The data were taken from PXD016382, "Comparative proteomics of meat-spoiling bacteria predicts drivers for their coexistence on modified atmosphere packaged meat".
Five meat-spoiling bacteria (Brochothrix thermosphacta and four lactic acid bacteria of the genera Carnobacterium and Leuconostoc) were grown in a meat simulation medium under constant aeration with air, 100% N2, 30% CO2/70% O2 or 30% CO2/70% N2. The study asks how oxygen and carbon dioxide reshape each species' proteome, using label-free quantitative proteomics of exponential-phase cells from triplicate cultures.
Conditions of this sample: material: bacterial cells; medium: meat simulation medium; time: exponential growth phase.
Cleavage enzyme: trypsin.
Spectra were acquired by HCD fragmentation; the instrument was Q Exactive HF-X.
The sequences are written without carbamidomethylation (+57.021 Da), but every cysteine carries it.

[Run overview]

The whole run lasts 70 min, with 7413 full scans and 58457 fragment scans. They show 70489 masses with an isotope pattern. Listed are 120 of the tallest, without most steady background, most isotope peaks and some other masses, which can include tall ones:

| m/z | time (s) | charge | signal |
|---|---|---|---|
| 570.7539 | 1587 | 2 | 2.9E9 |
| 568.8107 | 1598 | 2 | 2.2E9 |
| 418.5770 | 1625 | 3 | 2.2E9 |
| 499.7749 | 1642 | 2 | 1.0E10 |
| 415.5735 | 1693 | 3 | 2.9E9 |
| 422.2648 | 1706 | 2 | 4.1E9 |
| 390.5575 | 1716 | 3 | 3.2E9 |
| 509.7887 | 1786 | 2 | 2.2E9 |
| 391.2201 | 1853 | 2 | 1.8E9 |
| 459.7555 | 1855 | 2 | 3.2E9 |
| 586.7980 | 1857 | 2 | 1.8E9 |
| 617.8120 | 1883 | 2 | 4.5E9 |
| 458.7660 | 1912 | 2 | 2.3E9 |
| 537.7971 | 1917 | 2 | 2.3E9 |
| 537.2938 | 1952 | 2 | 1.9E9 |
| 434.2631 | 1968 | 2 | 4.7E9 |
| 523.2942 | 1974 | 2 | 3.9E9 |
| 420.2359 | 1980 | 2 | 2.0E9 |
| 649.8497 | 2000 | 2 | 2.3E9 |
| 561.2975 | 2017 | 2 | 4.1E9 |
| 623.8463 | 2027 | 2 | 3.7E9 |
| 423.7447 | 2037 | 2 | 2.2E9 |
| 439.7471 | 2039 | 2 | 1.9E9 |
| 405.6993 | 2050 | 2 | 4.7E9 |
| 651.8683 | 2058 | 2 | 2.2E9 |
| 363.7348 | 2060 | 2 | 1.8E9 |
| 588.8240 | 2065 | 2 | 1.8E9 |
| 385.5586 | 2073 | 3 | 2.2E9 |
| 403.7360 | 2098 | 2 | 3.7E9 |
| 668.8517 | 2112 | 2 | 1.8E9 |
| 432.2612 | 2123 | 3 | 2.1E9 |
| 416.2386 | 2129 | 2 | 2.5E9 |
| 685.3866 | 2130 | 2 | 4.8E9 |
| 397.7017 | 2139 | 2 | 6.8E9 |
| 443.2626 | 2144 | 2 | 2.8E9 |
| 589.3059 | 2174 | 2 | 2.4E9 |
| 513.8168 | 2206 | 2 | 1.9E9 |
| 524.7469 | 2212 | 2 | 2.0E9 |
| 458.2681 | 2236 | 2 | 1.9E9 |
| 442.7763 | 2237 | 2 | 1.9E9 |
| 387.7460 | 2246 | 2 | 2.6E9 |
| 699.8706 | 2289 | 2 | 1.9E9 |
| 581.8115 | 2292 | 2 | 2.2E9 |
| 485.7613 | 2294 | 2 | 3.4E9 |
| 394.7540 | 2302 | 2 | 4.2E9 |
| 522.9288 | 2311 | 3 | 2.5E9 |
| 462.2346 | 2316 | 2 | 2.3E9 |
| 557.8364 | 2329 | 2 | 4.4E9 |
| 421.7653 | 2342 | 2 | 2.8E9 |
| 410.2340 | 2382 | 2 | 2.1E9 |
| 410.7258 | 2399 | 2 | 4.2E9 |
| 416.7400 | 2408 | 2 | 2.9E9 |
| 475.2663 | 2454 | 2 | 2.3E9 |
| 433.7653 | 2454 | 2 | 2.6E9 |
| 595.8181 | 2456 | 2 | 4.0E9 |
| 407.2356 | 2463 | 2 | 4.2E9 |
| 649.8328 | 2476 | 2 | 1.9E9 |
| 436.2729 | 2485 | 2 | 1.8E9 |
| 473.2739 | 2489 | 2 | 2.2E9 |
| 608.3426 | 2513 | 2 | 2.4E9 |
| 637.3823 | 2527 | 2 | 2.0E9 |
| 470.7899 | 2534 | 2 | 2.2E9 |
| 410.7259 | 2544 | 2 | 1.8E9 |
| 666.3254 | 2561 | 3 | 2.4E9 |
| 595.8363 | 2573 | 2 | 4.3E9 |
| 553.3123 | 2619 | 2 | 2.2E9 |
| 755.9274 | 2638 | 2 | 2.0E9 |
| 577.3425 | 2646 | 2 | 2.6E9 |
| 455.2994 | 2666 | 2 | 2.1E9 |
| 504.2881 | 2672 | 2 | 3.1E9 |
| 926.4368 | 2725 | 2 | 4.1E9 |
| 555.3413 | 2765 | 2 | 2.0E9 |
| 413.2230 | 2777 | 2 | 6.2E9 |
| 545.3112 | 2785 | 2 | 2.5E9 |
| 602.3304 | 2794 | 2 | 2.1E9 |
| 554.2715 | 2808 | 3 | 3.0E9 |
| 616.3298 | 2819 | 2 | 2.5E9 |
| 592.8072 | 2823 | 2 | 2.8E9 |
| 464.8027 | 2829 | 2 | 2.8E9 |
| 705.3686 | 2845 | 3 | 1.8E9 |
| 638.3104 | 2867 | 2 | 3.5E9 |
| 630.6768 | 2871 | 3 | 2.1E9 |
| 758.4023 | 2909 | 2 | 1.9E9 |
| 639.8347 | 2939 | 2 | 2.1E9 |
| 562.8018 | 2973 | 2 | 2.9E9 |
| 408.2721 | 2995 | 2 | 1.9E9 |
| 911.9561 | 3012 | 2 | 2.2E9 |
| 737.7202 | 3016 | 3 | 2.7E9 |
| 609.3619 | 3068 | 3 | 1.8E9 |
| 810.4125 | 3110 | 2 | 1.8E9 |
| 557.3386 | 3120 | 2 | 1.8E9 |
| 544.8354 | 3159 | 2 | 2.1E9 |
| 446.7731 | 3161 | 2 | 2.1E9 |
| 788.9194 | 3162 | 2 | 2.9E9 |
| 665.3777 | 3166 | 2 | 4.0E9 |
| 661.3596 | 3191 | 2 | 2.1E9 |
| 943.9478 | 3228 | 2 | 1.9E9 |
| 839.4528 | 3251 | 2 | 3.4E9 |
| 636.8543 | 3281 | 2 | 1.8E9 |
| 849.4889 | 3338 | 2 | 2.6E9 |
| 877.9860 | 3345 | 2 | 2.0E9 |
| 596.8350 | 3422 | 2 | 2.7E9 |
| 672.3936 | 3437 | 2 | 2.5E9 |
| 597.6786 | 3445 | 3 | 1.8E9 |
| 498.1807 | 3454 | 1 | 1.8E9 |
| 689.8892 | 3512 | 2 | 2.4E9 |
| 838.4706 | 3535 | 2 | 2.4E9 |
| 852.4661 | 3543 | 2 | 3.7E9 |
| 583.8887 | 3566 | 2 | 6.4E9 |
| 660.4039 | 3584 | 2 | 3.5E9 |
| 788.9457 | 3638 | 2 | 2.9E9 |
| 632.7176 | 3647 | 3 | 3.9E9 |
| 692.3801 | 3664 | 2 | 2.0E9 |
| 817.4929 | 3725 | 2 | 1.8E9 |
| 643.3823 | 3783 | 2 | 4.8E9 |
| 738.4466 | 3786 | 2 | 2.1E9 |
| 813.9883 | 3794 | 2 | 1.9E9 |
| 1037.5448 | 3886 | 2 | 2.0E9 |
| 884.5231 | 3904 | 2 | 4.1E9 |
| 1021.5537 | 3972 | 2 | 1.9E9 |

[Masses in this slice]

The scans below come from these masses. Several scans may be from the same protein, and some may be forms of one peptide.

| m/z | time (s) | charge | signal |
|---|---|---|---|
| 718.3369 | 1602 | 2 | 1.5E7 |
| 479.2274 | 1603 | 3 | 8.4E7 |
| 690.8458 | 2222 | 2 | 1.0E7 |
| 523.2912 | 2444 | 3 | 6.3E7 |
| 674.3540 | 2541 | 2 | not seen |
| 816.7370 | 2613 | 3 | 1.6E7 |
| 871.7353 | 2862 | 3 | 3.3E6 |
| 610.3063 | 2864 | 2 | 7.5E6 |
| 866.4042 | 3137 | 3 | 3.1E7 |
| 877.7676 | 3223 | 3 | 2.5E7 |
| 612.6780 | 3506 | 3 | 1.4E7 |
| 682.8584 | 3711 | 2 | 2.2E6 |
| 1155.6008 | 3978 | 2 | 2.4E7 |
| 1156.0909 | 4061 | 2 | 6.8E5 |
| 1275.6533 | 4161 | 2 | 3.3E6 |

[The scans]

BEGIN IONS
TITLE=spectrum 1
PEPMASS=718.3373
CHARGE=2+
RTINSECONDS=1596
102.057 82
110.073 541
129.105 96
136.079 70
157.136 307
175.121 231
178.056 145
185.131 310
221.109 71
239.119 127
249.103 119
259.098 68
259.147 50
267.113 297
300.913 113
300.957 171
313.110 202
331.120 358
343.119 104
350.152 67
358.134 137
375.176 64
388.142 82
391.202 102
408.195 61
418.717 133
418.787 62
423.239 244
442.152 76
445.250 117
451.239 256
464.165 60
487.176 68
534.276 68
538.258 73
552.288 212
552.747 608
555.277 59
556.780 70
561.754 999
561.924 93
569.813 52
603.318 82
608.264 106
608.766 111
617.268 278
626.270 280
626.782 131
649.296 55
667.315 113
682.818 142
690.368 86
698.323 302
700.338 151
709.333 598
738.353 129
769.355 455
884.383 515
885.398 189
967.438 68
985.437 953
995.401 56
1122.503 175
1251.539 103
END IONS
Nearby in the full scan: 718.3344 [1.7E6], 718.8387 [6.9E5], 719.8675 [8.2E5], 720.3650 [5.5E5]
Rank 1: ALEHTDAGSYSER
Reliability: firm
Lower-ranked matches: -
Peak labels:
175.121 → y1 +R
391.202 → y3 +SE
698.323 → y6 +GSY
769.355 → y7 +A
884.383 → y8 +D
985.437 → y9 +T
1122.503 → y10 +H
561.754 → y10^2+
1251.539 → y11 +E
626.270 → y11^2+
682.818 → y12^2+ +L
185.131 → b2 +AL
451.239 → b4 +EH
552.288 → b5 +T
667.315 → b6 +D
738.353 → b7 +A
967.438 → y9-H2O
552.747 → y10-H2O^2+
617.268 → y11-H2O^2+
534.276 → b5-H2O
649.296 → b6-H2O
157.136 → a2
423.239 → a4
709.333 → parent-H2O^2+
221.109 → internal HT-H2O
239.119 → internal HT
249.103 → internal EH-H2O
267.113 → internal EH
102.057 → immonium E
110.073 → immonium H
136.079 → immonium Y

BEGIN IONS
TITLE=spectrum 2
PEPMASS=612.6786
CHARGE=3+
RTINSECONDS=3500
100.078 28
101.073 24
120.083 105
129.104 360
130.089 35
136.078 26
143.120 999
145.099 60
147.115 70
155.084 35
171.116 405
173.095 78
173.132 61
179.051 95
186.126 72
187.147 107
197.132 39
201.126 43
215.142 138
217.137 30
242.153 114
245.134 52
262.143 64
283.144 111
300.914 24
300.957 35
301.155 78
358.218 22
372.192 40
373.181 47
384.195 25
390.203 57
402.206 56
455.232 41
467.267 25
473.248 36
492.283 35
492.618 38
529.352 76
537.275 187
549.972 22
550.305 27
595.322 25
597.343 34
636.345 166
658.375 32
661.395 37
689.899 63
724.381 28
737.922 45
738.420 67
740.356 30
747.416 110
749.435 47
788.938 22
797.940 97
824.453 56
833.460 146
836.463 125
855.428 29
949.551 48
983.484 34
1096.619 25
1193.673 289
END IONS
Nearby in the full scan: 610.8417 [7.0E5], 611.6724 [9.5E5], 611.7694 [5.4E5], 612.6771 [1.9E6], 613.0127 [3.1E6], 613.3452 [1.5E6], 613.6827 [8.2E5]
Rank 1: GIATN[Deamidated]GKPFLSIVFQDK
Reliability: firm
Lower-ranked matches: -
Peak labels:
147.115 → y1 +K
262.143 → y2 +D
390.203 → y3 +Q
537.275 → y4 +F
636.345 → y5 +V
749.435 → y6 +I
836.463 → y7 +S
949.551 → y8 +L
1096.619 → y9 +F
1193.673 → y10 +P
597.343 → y10^2+
661.395 → y11^2+ +K
689.899 → y12^2+ +G
747.416 → y13^2+ +N[Deamidated]
797.940 → y14^2+ +T
833.460 → y15^2+ +A
171.116 → b2 +GI
242.153 → b3 +A
129.104 → y1-H2O
130.089 → y1-NH3
372.192 → y3-H2O
373.181 → y3-NH3
788.938 → y14-H2O^2+
824.453 → y15-H2O^2+
143.120 → a2
145.099 → internal AT-CO
155.084 → internal AT-H2O
173.095 → internal AT
173.132 → internal LS-CO
186.126 → internal GK
201.126 → internal LS
217.137 → internal PF-CO
245.134 → internal PF
301.155 → internal N[Deamidated]GK
358.218 → internal PFL
402.206 → internal TN[Deamidated]GK
101.073 → immonium Q
120.083 → immonium F

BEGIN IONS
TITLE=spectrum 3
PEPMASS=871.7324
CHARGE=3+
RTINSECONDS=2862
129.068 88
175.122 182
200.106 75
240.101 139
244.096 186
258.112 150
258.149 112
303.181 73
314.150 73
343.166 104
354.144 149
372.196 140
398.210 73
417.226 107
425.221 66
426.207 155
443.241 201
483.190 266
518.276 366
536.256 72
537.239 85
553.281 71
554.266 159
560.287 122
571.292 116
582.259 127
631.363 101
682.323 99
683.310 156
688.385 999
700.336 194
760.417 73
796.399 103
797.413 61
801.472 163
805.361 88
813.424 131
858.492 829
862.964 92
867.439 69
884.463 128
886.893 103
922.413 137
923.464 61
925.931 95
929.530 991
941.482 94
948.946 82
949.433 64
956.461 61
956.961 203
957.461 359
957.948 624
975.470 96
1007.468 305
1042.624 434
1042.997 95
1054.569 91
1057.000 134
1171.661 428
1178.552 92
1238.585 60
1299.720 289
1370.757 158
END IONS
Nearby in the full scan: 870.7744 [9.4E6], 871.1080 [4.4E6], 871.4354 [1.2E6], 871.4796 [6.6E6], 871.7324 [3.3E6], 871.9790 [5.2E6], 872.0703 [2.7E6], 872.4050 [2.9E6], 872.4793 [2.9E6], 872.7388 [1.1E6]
Rank 1: EQNEVVAAYSM[Oxidation]HDFSESLGVNDR
Reliability: good
Lower-ranked matches: -
Peak labels:
175.122 → y1 +R
560.287 → y5
1238.585 → y11
805.361 → y14^2+ +SM[Oxidation]H
886.893 → y15^2+ +Y
922.413 → y16^2+ +A
1007.468 → y18^2+ +VA
1057.000 → y19^2+ +V
1178.552 → y21^2+ +NE
258.112 → b2 +EQ
372.196 → y7-NH3^2+
553.281 → y10-H2O^2+
975.470 → y18-CH4SO^2+
240.101 → b2-H2O
354.144 → b3-H2O
483.190 → b4-H2O
582.259 → b5-H2O
Probable second peptide in the scan: TGVNAQEIAGIGITNQR (2+), giving b3 258.149, y2 303.181, y3 417.226, y4 518.276, b6 571.292, y5 631.363, y6 688.385, b7 700.336, y7 801.472, b8 813.424, y8 858.492, b9 884.463, y9 929.530, b10 941.482, b11 1054.569, y11 1171.661, y12 1299.720, y13 1370.757

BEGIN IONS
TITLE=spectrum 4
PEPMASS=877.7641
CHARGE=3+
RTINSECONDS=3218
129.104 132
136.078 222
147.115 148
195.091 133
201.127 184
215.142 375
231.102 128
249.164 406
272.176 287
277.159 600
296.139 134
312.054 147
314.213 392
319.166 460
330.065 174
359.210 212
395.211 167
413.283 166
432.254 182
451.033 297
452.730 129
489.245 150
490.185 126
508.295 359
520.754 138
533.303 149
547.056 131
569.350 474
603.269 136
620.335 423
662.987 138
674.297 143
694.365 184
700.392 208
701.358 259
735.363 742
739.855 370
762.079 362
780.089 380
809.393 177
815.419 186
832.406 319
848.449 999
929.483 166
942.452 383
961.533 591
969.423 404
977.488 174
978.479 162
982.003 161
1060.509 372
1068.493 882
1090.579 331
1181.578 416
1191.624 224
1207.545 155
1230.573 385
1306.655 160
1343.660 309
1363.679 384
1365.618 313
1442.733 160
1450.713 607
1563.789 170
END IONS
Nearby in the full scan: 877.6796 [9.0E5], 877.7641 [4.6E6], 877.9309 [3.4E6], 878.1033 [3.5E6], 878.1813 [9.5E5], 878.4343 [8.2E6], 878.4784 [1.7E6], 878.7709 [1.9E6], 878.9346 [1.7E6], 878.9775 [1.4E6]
Rank 1: GHTVIGEDCVISGDTEIIDSTIGDK
Reliability: firm
Lower-ranked matches: -
Peak labels:
147.115 → y1 +K
319.166 → y3 +GD
432.254 → y4 +I
533.303 → y5 +T
620.335 → y6 +S
735.363 → y7 +D
848.449 → y8 +I
961.533 → y9 +I
1090.579 → y10 +E
1191.624 → y11 +T
1306.655 → y12 +D
1363.679 → y13 +G
1450.713 → y14 +S
1563.789 → y15 +I
195.091 → b2 +GH
296.139 → b3 +T
395.211 → b4 +V
508.295 → b5 +I
694.365 → b7 +GE
809.393 → b8 +D
969.423 → b9 +C
1068.493 → b10 +V
1181.578 → b11 +I
129.104 → y1-H2O
201.127 → internal TV
215.142 → internal TI
231.102 → internal TE
314.213 → internal TVI

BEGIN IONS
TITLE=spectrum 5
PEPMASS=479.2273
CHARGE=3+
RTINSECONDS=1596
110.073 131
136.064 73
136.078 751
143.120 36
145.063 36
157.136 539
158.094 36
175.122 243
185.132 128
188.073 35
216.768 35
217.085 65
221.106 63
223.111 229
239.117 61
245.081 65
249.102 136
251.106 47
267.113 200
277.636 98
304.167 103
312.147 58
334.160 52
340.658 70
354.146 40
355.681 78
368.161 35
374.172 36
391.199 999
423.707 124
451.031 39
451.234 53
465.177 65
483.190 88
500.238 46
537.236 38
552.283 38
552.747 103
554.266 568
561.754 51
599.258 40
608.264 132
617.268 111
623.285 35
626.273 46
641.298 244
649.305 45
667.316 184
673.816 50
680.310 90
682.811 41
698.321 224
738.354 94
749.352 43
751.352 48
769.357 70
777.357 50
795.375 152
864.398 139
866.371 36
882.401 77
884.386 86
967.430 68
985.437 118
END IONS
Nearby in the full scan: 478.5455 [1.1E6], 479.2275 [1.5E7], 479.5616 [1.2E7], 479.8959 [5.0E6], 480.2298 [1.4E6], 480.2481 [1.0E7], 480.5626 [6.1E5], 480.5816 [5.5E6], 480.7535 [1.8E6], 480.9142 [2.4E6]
The same neutral mass as scan 1, at another charge and at about the same time. The peaks in common include scan 1's y3, y6, y7, y8, y9, y10^2+, y11^2+ and y12^2+.
Rank 1: ALEHTDAGSYSER
Reliability: firm
Lower-ranked matches: -
Peak labels:
175.122 → y1 +R
304.167 → y2 +E
391.199 → y3 +S
554.266 → y4 +Y
277.636 → y4^2+
641.298 → y5 +S
698.321 → y6 +G
769.357 → y7 +A
884.386 → y8 +D
985.437 → y9 +T
561.754 → y10^2+ +H
626.273 → y11^2+ +E
682.811 → y12^2+ +L
185.132 → b2 +AL
451.234 → b4 +EH
552.283 → b5 +T
667.316 → b6 +D
334.160 → b6^2+
738.354 → b7 +A
795.375 → b8 +G
882.401 → b9 +S
158.094 → y1-NH3
374.172 → y3-NH3
537.236 → y4-NH3
623.285 → y5-H2O
312.147 → y5-H2O^2+
680.310 → y6-H2O
340.658 → y6-H2O^2+
751.352 → y7-H2O
866.371 → y8-H2O
967.430 → y9-H2O
552.747 → y10-H2O^2+
617.268 → y11-H2O^2+
673.816 → y12-H2O^2+
649.305 → b6-H2O
777.357 → b8-H2O
864.398 → b9-H2O
157.136 → a2
145.063 → internal GS
217.085 → internal TD
221.106 → internal HT-H2O
223.111 → internal SY-CO
239.117 → internal HT
249.102 → internal EH-H2O
251.106 → internal SY
267.113 → internal EH
354.146 → internal HTD
368.161 → internal EHT
483.190 → internal EHTD
110.073 → immonium H
136.078 → immonium Y

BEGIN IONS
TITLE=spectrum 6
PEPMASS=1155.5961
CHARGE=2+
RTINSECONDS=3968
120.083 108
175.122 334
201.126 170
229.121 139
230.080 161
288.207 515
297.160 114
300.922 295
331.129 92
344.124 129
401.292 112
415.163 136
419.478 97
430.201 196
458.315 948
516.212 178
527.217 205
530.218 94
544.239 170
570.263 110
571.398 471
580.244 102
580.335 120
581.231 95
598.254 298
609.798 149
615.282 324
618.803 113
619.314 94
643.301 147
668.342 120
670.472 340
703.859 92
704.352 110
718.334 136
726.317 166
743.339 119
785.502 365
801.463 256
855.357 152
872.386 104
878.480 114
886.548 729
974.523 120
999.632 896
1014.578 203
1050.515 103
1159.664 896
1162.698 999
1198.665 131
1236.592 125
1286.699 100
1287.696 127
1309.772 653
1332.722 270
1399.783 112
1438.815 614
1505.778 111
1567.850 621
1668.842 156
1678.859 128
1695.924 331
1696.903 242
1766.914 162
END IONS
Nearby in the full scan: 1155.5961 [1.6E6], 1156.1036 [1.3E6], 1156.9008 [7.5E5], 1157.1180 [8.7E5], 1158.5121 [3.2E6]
Rank 1: VTNDNAQEEFYLTDVIGILR
Reliability: good
Lower-ranked matches: -
Peak labels:
175.122 → y1 +R
288.207 → y2 +L
401.292 → y3 +I
458.315 → y4 +G
571.398 → y5 +I
670.472 → y6 +V
785.502 → y7 +D
886.548 → y8 +T
999.632 → y9 +L
1162.698 → y10 +Y
1309.772 → y11 +F
1438.815 → y12 +E
1567.850 → y13 +E
1695.924 → y14 +Q
201.126 → b2 +VT
430.201 → b4 +ND
544.239 → b5 +N
615.282 → b6 +A
743.339 → b7 +Q
872.386 → b8 +E
297.160 → b3-H2O
527.217 → b5-NH3
598.254 → b6-NH3
726.317 → b7-NH3
855.357 → b8-NH3
230.080 → internal ND
331.129 → internal TND
344.124 → internal NDN
415.163 → internal NDNA
120.083 → immonium F

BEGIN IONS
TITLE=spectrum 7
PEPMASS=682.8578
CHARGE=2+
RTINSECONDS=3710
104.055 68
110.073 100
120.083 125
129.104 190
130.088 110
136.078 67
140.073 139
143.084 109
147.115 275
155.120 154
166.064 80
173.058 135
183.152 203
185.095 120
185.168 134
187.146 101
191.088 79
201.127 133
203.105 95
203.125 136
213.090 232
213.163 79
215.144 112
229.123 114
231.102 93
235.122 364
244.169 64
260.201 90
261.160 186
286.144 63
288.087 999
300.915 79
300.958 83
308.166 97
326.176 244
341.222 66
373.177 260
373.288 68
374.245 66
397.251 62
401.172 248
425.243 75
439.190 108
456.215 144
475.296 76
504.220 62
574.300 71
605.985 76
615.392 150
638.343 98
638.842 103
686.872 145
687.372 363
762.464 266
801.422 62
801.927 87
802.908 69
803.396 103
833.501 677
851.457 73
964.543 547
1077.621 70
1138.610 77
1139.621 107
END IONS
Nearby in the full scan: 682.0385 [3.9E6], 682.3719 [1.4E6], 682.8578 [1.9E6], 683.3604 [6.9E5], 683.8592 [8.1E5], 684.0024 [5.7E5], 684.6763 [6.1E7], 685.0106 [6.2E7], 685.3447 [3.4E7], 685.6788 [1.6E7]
Rank 1: N[Deamidated]GDLMAFNQLLK
Reliability: firm
Lower-ranked matches: -
Peak labels:
147.115 → y1 +K
260.201 → y2 +L
373.288 → y3 +L
615.392 → y5 +NQ
762.464 → y6 +F
833.501 → y7 +A
964.543 → y8 +M
1077.621 → y9 +L
173.058 → b2 +N[Deamidated]G
288.087 → b3 +D
401.172 → b4 +L
129.104 → y1-H2O
130.088 → y1-NH3
373.177 → a4
286.144 → internal GDL
104.055 → immonium M
120.083 → immonium F

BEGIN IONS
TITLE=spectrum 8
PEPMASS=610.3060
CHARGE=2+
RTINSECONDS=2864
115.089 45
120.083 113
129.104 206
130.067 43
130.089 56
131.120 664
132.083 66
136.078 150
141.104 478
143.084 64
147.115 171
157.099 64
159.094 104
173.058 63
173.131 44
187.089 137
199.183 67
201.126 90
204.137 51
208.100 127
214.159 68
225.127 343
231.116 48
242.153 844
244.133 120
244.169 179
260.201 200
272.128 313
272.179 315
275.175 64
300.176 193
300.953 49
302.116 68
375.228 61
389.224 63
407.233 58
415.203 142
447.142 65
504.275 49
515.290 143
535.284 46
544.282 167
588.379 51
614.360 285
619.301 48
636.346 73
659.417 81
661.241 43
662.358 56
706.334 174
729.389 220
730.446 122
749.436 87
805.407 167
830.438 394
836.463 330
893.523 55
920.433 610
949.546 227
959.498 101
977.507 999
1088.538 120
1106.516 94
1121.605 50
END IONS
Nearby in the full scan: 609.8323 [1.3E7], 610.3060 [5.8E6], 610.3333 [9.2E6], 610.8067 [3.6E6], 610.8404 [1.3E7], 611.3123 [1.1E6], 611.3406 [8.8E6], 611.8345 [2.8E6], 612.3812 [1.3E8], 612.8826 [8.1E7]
Rank 1: LWDVSDEDLK
Reliability: firm
Lower-ranked matches: -
Peak labels:
147.115 → y1 +K
260.201 → y2 +L
375.228 → y3 +D
504.275 → y4 +E
619.301 → y5 +D
706.334 → y6 +S
805.407 → y7 +V
920.433 → y8 +D
1106.516 → y9 +W
300.176 → b2 +LW
415.203 → b3 +D
129.104 → y1-H2O
130.089 → y1-NH3
272.179 → a2
447.142 → internal SDED
159.094 → immonium W
Probable second peptide in the scan: DGVISLTQYPK (2+), giving b2 173.058, y2 244.169, b3 272.128, y3 407.233, y5 636.346, y7 836.463, y8 949.546, b9 977.507

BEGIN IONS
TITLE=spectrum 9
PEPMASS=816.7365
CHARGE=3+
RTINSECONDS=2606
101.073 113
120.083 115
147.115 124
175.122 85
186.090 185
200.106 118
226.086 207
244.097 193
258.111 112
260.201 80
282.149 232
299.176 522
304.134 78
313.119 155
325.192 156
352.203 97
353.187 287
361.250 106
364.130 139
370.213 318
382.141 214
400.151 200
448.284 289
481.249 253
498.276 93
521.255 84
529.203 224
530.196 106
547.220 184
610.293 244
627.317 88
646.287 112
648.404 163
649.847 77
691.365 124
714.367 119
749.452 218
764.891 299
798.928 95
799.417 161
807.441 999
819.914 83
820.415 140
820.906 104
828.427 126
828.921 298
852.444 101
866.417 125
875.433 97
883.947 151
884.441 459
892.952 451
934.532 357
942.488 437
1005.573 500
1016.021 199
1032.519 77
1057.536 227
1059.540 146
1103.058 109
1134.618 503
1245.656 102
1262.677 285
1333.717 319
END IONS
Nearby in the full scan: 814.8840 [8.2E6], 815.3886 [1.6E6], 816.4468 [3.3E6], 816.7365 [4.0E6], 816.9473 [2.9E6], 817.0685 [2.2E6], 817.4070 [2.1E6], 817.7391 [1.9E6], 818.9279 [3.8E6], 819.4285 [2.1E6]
Rank 1: ENSSFVQQTEQLGTAHAVM[Oxidation]QAR
Reliability: firm
Lower-ranked matches: -
Peak labels:
175.122 → y1 +R
521.255 → y4 +M[Oxidation]QA
691.365 → y6 +AV
828.427 → y7 +H
1057.536 → y10 +GTA
649.847 → y12^2+ +QL
714.367 → y13^2+ +E
764.891 → y14^2+ +T
828.921 → y15^2+ +Q
892.952 → y16^2+ +Q
942.488 → y17^2+ +V
1016.021 → y18^2+ +F
1059.540 → y19^2+ +S
1103.058 → y20^2+ +S
244.097 → b2 +EN
819.914 → y15-H2O^2+
820.415 → y15-NH3^2+
883.947 → y16-H2O^2+
884.441 → y16-NH3^2+
226.086 → b2-H2O
313.119 → b3-H2O
400.151 → b4-H2O
547.220 → b5-H2O
646.287 → b6-H2O
299.176 → internal QLG
101.073 → immonium Q
120.083 → immonium F

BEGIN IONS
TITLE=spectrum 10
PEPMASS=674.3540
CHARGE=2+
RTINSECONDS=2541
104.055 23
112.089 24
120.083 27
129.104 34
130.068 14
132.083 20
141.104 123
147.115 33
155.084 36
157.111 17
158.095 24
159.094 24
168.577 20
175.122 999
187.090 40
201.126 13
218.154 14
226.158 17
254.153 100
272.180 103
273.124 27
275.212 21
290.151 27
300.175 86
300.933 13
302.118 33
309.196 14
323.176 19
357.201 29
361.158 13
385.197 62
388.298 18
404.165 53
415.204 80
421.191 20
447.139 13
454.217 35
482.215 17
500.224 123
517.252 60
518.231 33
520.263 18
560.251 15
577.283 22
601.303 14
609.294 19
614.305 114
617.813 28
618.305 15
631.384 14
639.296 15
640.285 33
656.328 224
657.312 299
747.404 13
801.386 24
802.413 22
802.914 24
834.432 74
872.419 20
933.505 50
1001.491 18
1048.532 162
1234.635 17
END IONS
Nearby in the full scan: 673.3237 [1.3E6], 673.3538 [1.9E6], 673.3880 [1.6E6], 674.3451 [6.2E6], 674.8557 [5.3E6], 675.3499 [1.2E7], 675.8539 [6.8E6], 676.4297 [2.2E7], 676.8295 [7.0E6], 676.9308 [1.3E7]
Relative to scan 8, this peptide measures about 128.10 Da heavier. Shared peaks include scan 8's b2, b3 and y1. Shifted by that mass: that scan's y2 to 388.298 (y3 here), y5 to 747.404 (y6 here), y6 to 834.432 (y7 here), y7 to 933.505 (y8 here), y8 to 1048.532 (y9 here).
Rank 1: LWDVSDEDLKK
Reliability: firm
Lower-ranked matches: -
Peak labels:
147.115 → y1 +K
275.212 → y2 +K
388.298 → y3 +L
747.404 → y6 +DED
834.432 → y7 +S
933.505 → y8 +V
1048.532 → y9 +D
617.813 → y10^2+ +W
300.175 → b2 +LW
415.204 → b3 +D
601.303 → b5 +VS
129.104 → y1-H2O
609.294 → y10-NH3^2+
272.180 → a2
159.094 → immonium W

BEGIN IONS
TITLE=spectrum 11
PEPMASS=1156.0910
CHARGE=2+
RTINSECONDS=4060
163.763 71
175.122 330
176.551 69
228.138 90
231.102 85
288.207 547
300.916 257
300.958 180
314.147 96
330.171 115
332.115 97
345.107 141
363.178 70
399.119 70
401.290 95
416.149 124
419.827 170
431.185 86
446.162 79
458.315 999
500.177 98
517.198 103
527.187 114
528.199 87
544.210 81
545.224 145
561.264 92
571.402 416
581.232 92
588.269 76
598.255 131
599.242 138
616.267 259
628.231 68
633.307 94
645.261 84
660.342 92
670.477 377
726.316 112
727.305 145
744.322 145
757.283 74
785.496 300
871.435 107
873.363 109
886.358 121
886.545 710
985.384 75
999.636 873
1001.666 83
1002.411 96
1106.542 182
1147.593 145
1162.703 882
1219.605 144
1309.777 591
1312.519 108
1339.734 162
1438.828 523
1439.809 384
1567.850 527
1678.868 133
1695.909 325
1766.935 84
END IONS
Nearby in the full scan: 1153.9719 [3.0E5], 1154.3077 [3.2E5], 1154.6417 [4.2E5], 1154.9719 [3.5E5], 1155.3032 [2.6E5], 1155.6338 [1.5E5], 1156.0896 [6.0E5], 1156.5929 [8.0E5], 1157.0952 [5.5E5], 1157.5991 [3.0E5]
Relative to scan 6, this peptide measures about 0.99 Da heavier. Shared peaks include that scan's y7, y8, y9, y10, y11, y12, y13 and y14. Moved by the same mass: scan 6's b4 to 431.185, b5 to 545.224, b6 to 616.267, b7 to 744.322, b8 to 873.363.
Rank 1: VTN[Deamidated]DNAQEEFYLTDVIGILR
Reliability: good
Lower-ranked matches: -
Peak labels:
175.122 → y1 +R
288.207 → y2 +L
401.290 → y3 +I
458.315 → y4 +G
571.402 → y5 +I
670.477 → y6 +V
785.496 → y7 +D
886.545 → y8 +T
999.636 → y9 +L
1162.703 → y10 +Y
1309.777 → y11 +F
1438.828 → y12 +E
1567.850 → y13 +E
1695.909 → y14 +Q
1766.935 → y15 +A
1106.542 → y19^2+
431.185 → b4
545.224 → b5 +N
616.267 → b6 +A
744.322 → b7 +Q
873.363 → b8 +E
1002.411 → b9 +E
1312.519 → b11 +FY
1678.868 → y14-NH3
528.199 → b5-NH3
598.255 → b6-H2O
599.242 → b6-NH3
726.316 → b7-H2O
727.305 → b7-NH3
985.384 → b9-NH3
588.269 → a6
1147.593 → parent-NH3^2+
314.147 → internal NAQ
330.171 → internal LTD
332.115 → internal TN[Deamidated]D
345.107 → internal N[Deamidated]DN

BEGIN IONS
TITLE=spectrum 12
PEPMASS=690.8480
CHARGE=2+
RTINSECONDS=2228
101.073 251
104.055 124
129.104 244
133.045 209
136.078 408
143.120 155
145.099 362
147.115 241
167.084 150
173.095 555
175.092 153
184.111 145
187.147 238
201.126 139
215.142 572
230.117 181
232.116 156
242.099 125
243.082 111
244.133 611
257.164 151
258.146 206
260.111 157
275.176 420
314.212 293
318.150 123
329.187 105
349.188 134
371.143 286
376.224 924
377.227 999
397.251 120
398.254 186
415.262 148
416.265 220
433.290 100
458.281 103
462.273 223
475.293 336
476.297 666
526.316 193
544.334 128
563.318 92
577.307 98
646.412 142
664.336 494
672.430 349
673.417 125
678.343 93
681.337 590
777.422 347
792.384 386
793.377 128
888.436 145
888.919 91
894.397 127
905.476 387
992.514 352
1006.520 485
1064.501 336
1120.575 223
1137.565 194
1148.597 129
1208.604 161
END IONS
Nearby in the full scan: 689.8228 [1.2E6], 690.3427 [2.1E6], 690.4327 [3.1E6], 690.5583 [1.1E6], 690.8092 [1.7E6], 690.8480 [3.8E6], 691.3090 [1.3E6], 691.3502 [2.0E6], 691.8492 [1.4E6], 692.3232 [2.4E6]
Rank 1: TAAMTINDTDTVK
Reliability: firm
Lower-ranked matches: -
Peak labels:
147.115 → y1 +K
563.318 → y5
678.343 → y6 +D
792.384 → y7 +N
905.476 → y8 +I
1006.520 → y9 +T
1137.565 → y10 +M
1208.604 → y11 +A
173.095 → b2 +TA
244.133 → b3 +A
129.104 → y1-H2O
888.436 → y8-NH3
145.099 → a2
104.055 → immonium M
Probable second peptide in the scan: QMQSQISDLSSR (2+), giving b2 260.111, y3 349.188, y4 462.273, y5 577.307, y6 664.336, y7 777.422, y9 992.514, y10 1120.575

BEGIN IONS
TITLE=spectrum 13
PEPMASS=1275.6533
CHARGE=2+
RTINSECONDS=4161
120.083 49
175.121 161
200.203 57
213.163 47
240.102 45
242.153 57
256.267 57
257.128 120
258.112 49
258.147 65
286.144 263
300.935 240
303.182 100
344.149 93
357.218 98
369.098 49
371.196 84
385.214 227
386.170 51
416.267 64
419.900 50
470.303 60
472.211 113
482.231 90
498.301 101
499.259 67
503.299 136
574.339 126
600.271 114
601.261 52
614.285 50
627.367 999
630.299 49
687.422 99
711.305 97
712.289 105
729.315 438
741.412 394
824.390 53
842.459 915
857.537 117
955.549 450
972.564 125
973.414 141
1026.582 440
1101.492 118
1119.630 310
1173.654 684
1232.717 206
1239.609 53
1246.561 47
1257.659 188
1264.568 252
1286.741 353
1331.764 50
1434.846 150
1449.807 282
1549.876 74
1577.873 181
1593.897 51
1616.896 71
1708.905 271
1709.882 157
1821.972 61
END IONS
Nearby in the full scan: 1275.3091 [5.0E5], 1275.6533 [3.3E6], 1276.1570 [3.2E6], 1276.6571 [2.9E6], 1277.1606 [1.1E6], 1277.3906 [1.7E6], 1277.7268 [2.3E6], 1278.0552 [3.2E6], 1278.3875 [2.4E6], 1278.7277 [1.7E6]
Rank 1: DDIQQEIMQYIFAITNPNLQR
Reliability: firm
Lower-ranked matches: -
Peak labels:
175.121 → y1 +R
303.182 → y2 +Q
416.267 → y3 +L
627.367 → y5 +PN
741.412 → y6 +N
842.459 → y7 +T
955.549 → y8 +I
1026.582 → y9 +A
1173.654 → y10 +F
1286.741 → y11 +I
1449.807 → y12 +Y
1577.873 → y13 +Q
1708.905 → y14 +M
344.149 → b3 +DDI
472.211 → b4 +Q
600.271 → b5 +Q
729.315 → b6 +E
1264.568 → b10
711.305 → b6-H2O
712.289 → b6-NH3
824.390 → b7-H2O
1246.561 → b10-H2O
240.102 → internal QE-H2O
242.153 → internal IQ
257.128 → internal QQ
258.112 → internal QE
371.196 → internal QEI
386.170 → internal QQE
499.259 → internal IQQE
120.083 → immonium F

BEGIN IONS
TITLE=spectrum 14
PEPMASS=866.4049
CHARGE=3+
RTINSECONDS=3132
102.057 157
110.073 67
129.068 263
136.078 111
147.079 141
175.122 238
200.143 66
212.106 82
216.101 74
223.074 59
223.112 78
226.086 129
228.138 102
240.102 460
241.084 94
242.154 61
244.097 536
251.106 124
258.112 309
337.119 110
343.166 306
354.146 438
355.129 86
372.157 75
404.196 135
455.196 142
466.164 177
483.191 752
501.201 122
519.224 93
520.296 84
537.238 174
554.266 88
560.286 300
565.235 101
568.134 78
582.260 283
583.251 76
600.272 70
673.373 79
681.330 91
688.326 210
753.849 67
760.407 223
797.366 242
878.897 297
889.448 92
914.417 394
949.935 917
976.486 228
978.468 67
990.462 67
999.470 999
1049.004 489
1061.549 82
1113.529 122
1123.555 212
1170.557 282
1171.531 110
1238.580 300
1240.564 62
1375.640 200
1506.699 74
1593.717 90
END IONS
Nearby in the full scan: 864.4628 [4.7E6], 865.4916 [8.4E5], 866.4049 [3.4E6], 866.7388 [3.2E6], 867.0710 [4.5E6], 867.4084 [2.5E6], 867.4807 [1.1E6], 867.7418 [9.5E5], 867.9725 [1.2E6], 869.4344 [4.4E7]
Against scan 3, the neutral mass is about 15.98 Da lighter. Recurring here: scan 3's b2, y1, y5 and y11. Shifted by that mass, divided by the ion's charge: that scan's y14^2+ to 797.366, y15^2+ to 878.897, y16^2+ to 914.417, y18^2+ to 999.470, y19^2+ to 1049.004.
Rank 1: EQNEVVAAYSMHDFSESLGVNDR
Reliability: firm
Lower-ranked matches: -
Peak labels:
175.122 → y1 +R
404.196 → y3 +ND
560.286 → y5 +GV
673.373 → y6 +L
760.407 → y7 +S
889.448 → y8 +E
976.486 → y9 +S
1123.555 → y10 +F
1238.580 → y11 +D
1375.640 → y12 +H
688.326 → y12^2+
1506.699 → y13 +M
753.849 → y13^2+
1593.717 → y14 +S
797.366 → y14^2+
878.897 → y15^2+ +Y
914.417 → y16^2+ +A
949.935 → y17^2+ +A
999.470 → y18^2+ +V
1049.004 → y19^2+ +V
1113.529 → y20^2+ +E
1170.557 → y21^2+ +N
258.112 → b2 +EQ
372.157 → b3 +N
501.201 → b4 +E
600.272 → b5 +V
990.462 → y18-H2O^2+
240.102 → b2-H2O
241.084 → b2-NH3
354.146 → b3-H2O
355.129 → b3-NH3
483.191 → b4-H2O
582.260 → b5-H2O
681.330 → b6-H2O
102.057 → a1
216.101 → internal NE-CO
223.112 → internal YS-CO
226.086 → internal NE-H2O
242.154 → internal VAA
244.097 → internal NE
251.106 → internal YS
343.166 → internal NEV
110.073 → immonium H
136.078 → immonium Y

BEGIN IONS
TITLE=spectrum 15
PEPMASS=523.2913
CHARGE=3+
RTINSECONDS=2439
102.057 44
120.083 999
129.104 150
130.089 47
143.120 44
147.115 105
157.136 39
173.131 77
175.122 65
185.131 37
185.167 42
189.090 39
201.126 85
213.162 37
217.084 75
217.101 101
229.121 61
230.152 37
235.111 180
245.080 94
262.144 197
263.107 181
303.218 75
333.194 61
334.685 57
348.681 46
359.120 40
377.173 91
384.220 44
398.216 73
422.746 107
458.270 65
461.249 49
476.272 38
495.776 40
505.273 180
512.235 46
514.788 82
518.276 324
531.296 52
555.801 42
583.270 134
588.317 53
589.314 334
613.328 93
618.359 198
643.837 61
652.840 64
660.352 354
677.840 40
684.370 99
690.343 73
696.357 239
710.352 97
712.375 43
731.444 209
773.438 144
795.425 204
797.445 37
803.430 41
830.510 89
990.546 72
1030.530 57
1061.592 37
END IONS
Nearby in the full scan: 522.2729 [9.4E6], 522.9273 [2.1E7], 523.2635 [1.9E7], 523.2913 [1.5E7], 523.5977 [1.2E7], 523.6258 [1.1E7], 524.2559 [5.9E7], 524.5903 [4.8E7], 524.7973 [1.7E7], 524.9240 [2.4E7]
Rank 1: PNHYAIVLAAGQGTR
Reliability: firm
Lower-ranked matches: -
Peak labels:
175.122 → y1 +R
333.194 → y3 +GT
461.249 → y4 +Q
518.276 → y5 +G
589.314 → y6 +A
660.352 → y7 +A
773.438 → y8 +L
512.235 → b4
583.270 → b5 +A
696.357 → b6 +I
348.681 → b6^2+
795.425 → b7 +V
398.216 → b7^2+
Probable second peptide in the scan: FDENACVIIKDDK (3+), giving y1 147.115, y2 262.144, b2 263.107, y3 377.173, y4 505.273, y5 618.359, y6 731.444, y7 830.510, y8 990.546

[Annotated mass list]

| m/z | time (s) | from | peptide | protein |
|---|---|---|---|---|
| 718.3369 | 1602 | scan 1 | ALEHTDAGSYSER | yhaM |
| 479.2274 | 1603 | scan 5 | ALEHTDAGSYSER | yhaM |
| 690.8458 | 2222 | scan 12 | TAAMTINDTDTVK | NEAT domain-containing protein (A0A291KHS3) |
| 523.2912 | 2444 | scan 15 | PNHYAIVLAAGQGTR | glmU |
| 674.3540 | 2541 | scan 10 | LWDVSDEDLKK | yhaM |
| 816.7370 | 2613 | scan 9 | ENSSFVQQTEQLGTAHAVM[Oxidation]QAR | glmU |
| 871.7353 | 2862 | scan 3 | EQNEVVAAYSM[Oxidation]HDFSESLGVNDR | glmU |
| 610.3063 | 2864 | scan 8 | LWDVSDEDLK | yhaM |
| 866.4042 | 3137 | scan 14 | EQNEVVAAYSMHDFSESLGVNDR | glmU |
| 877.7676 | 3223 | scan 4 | GHTVIGEDCVISGDTEIIDSTIGDK | glmU |
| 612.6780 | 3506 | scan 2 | GIATN[Deamidated]GKPFLSIVFQDK | yhaM |
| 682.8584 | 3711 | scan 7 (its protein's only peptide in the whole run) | N[Deamidated]GDLMAFNQLLK | RNA polymerase sigma factor SigS (A0A291KGJ0) (rests on one peptide) |
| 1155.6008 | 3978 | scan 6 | VTNDNAQEEFYLTDVIGILR | glmU |
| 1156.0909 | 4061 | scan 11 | VTN[Deamidated]DNAQEEFYLTDVIGILR | glmU |
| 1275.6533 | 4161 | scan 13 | DDIQQEIMQYIFAITNPNLQR | yhaM |

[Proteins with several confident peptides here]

- Scans 1, 2, 5, 8, 10 and 13: 5 peptides of 3'-5' exoribonuclease YhaM (yhaM, A0A1D2JT56). These scans cover residues 26-42, 50-60, 110-130 and 286-298 of its 317 residues.
- Scans 3, 4, 6, 9, 11, 14 and 15: 5 peptides of Bifunctional protein GlmU (glmU, A0A1D2LGS4). These scans cover residues 2-16, 66-87, 188-230 and 283-307 of its 458 residues.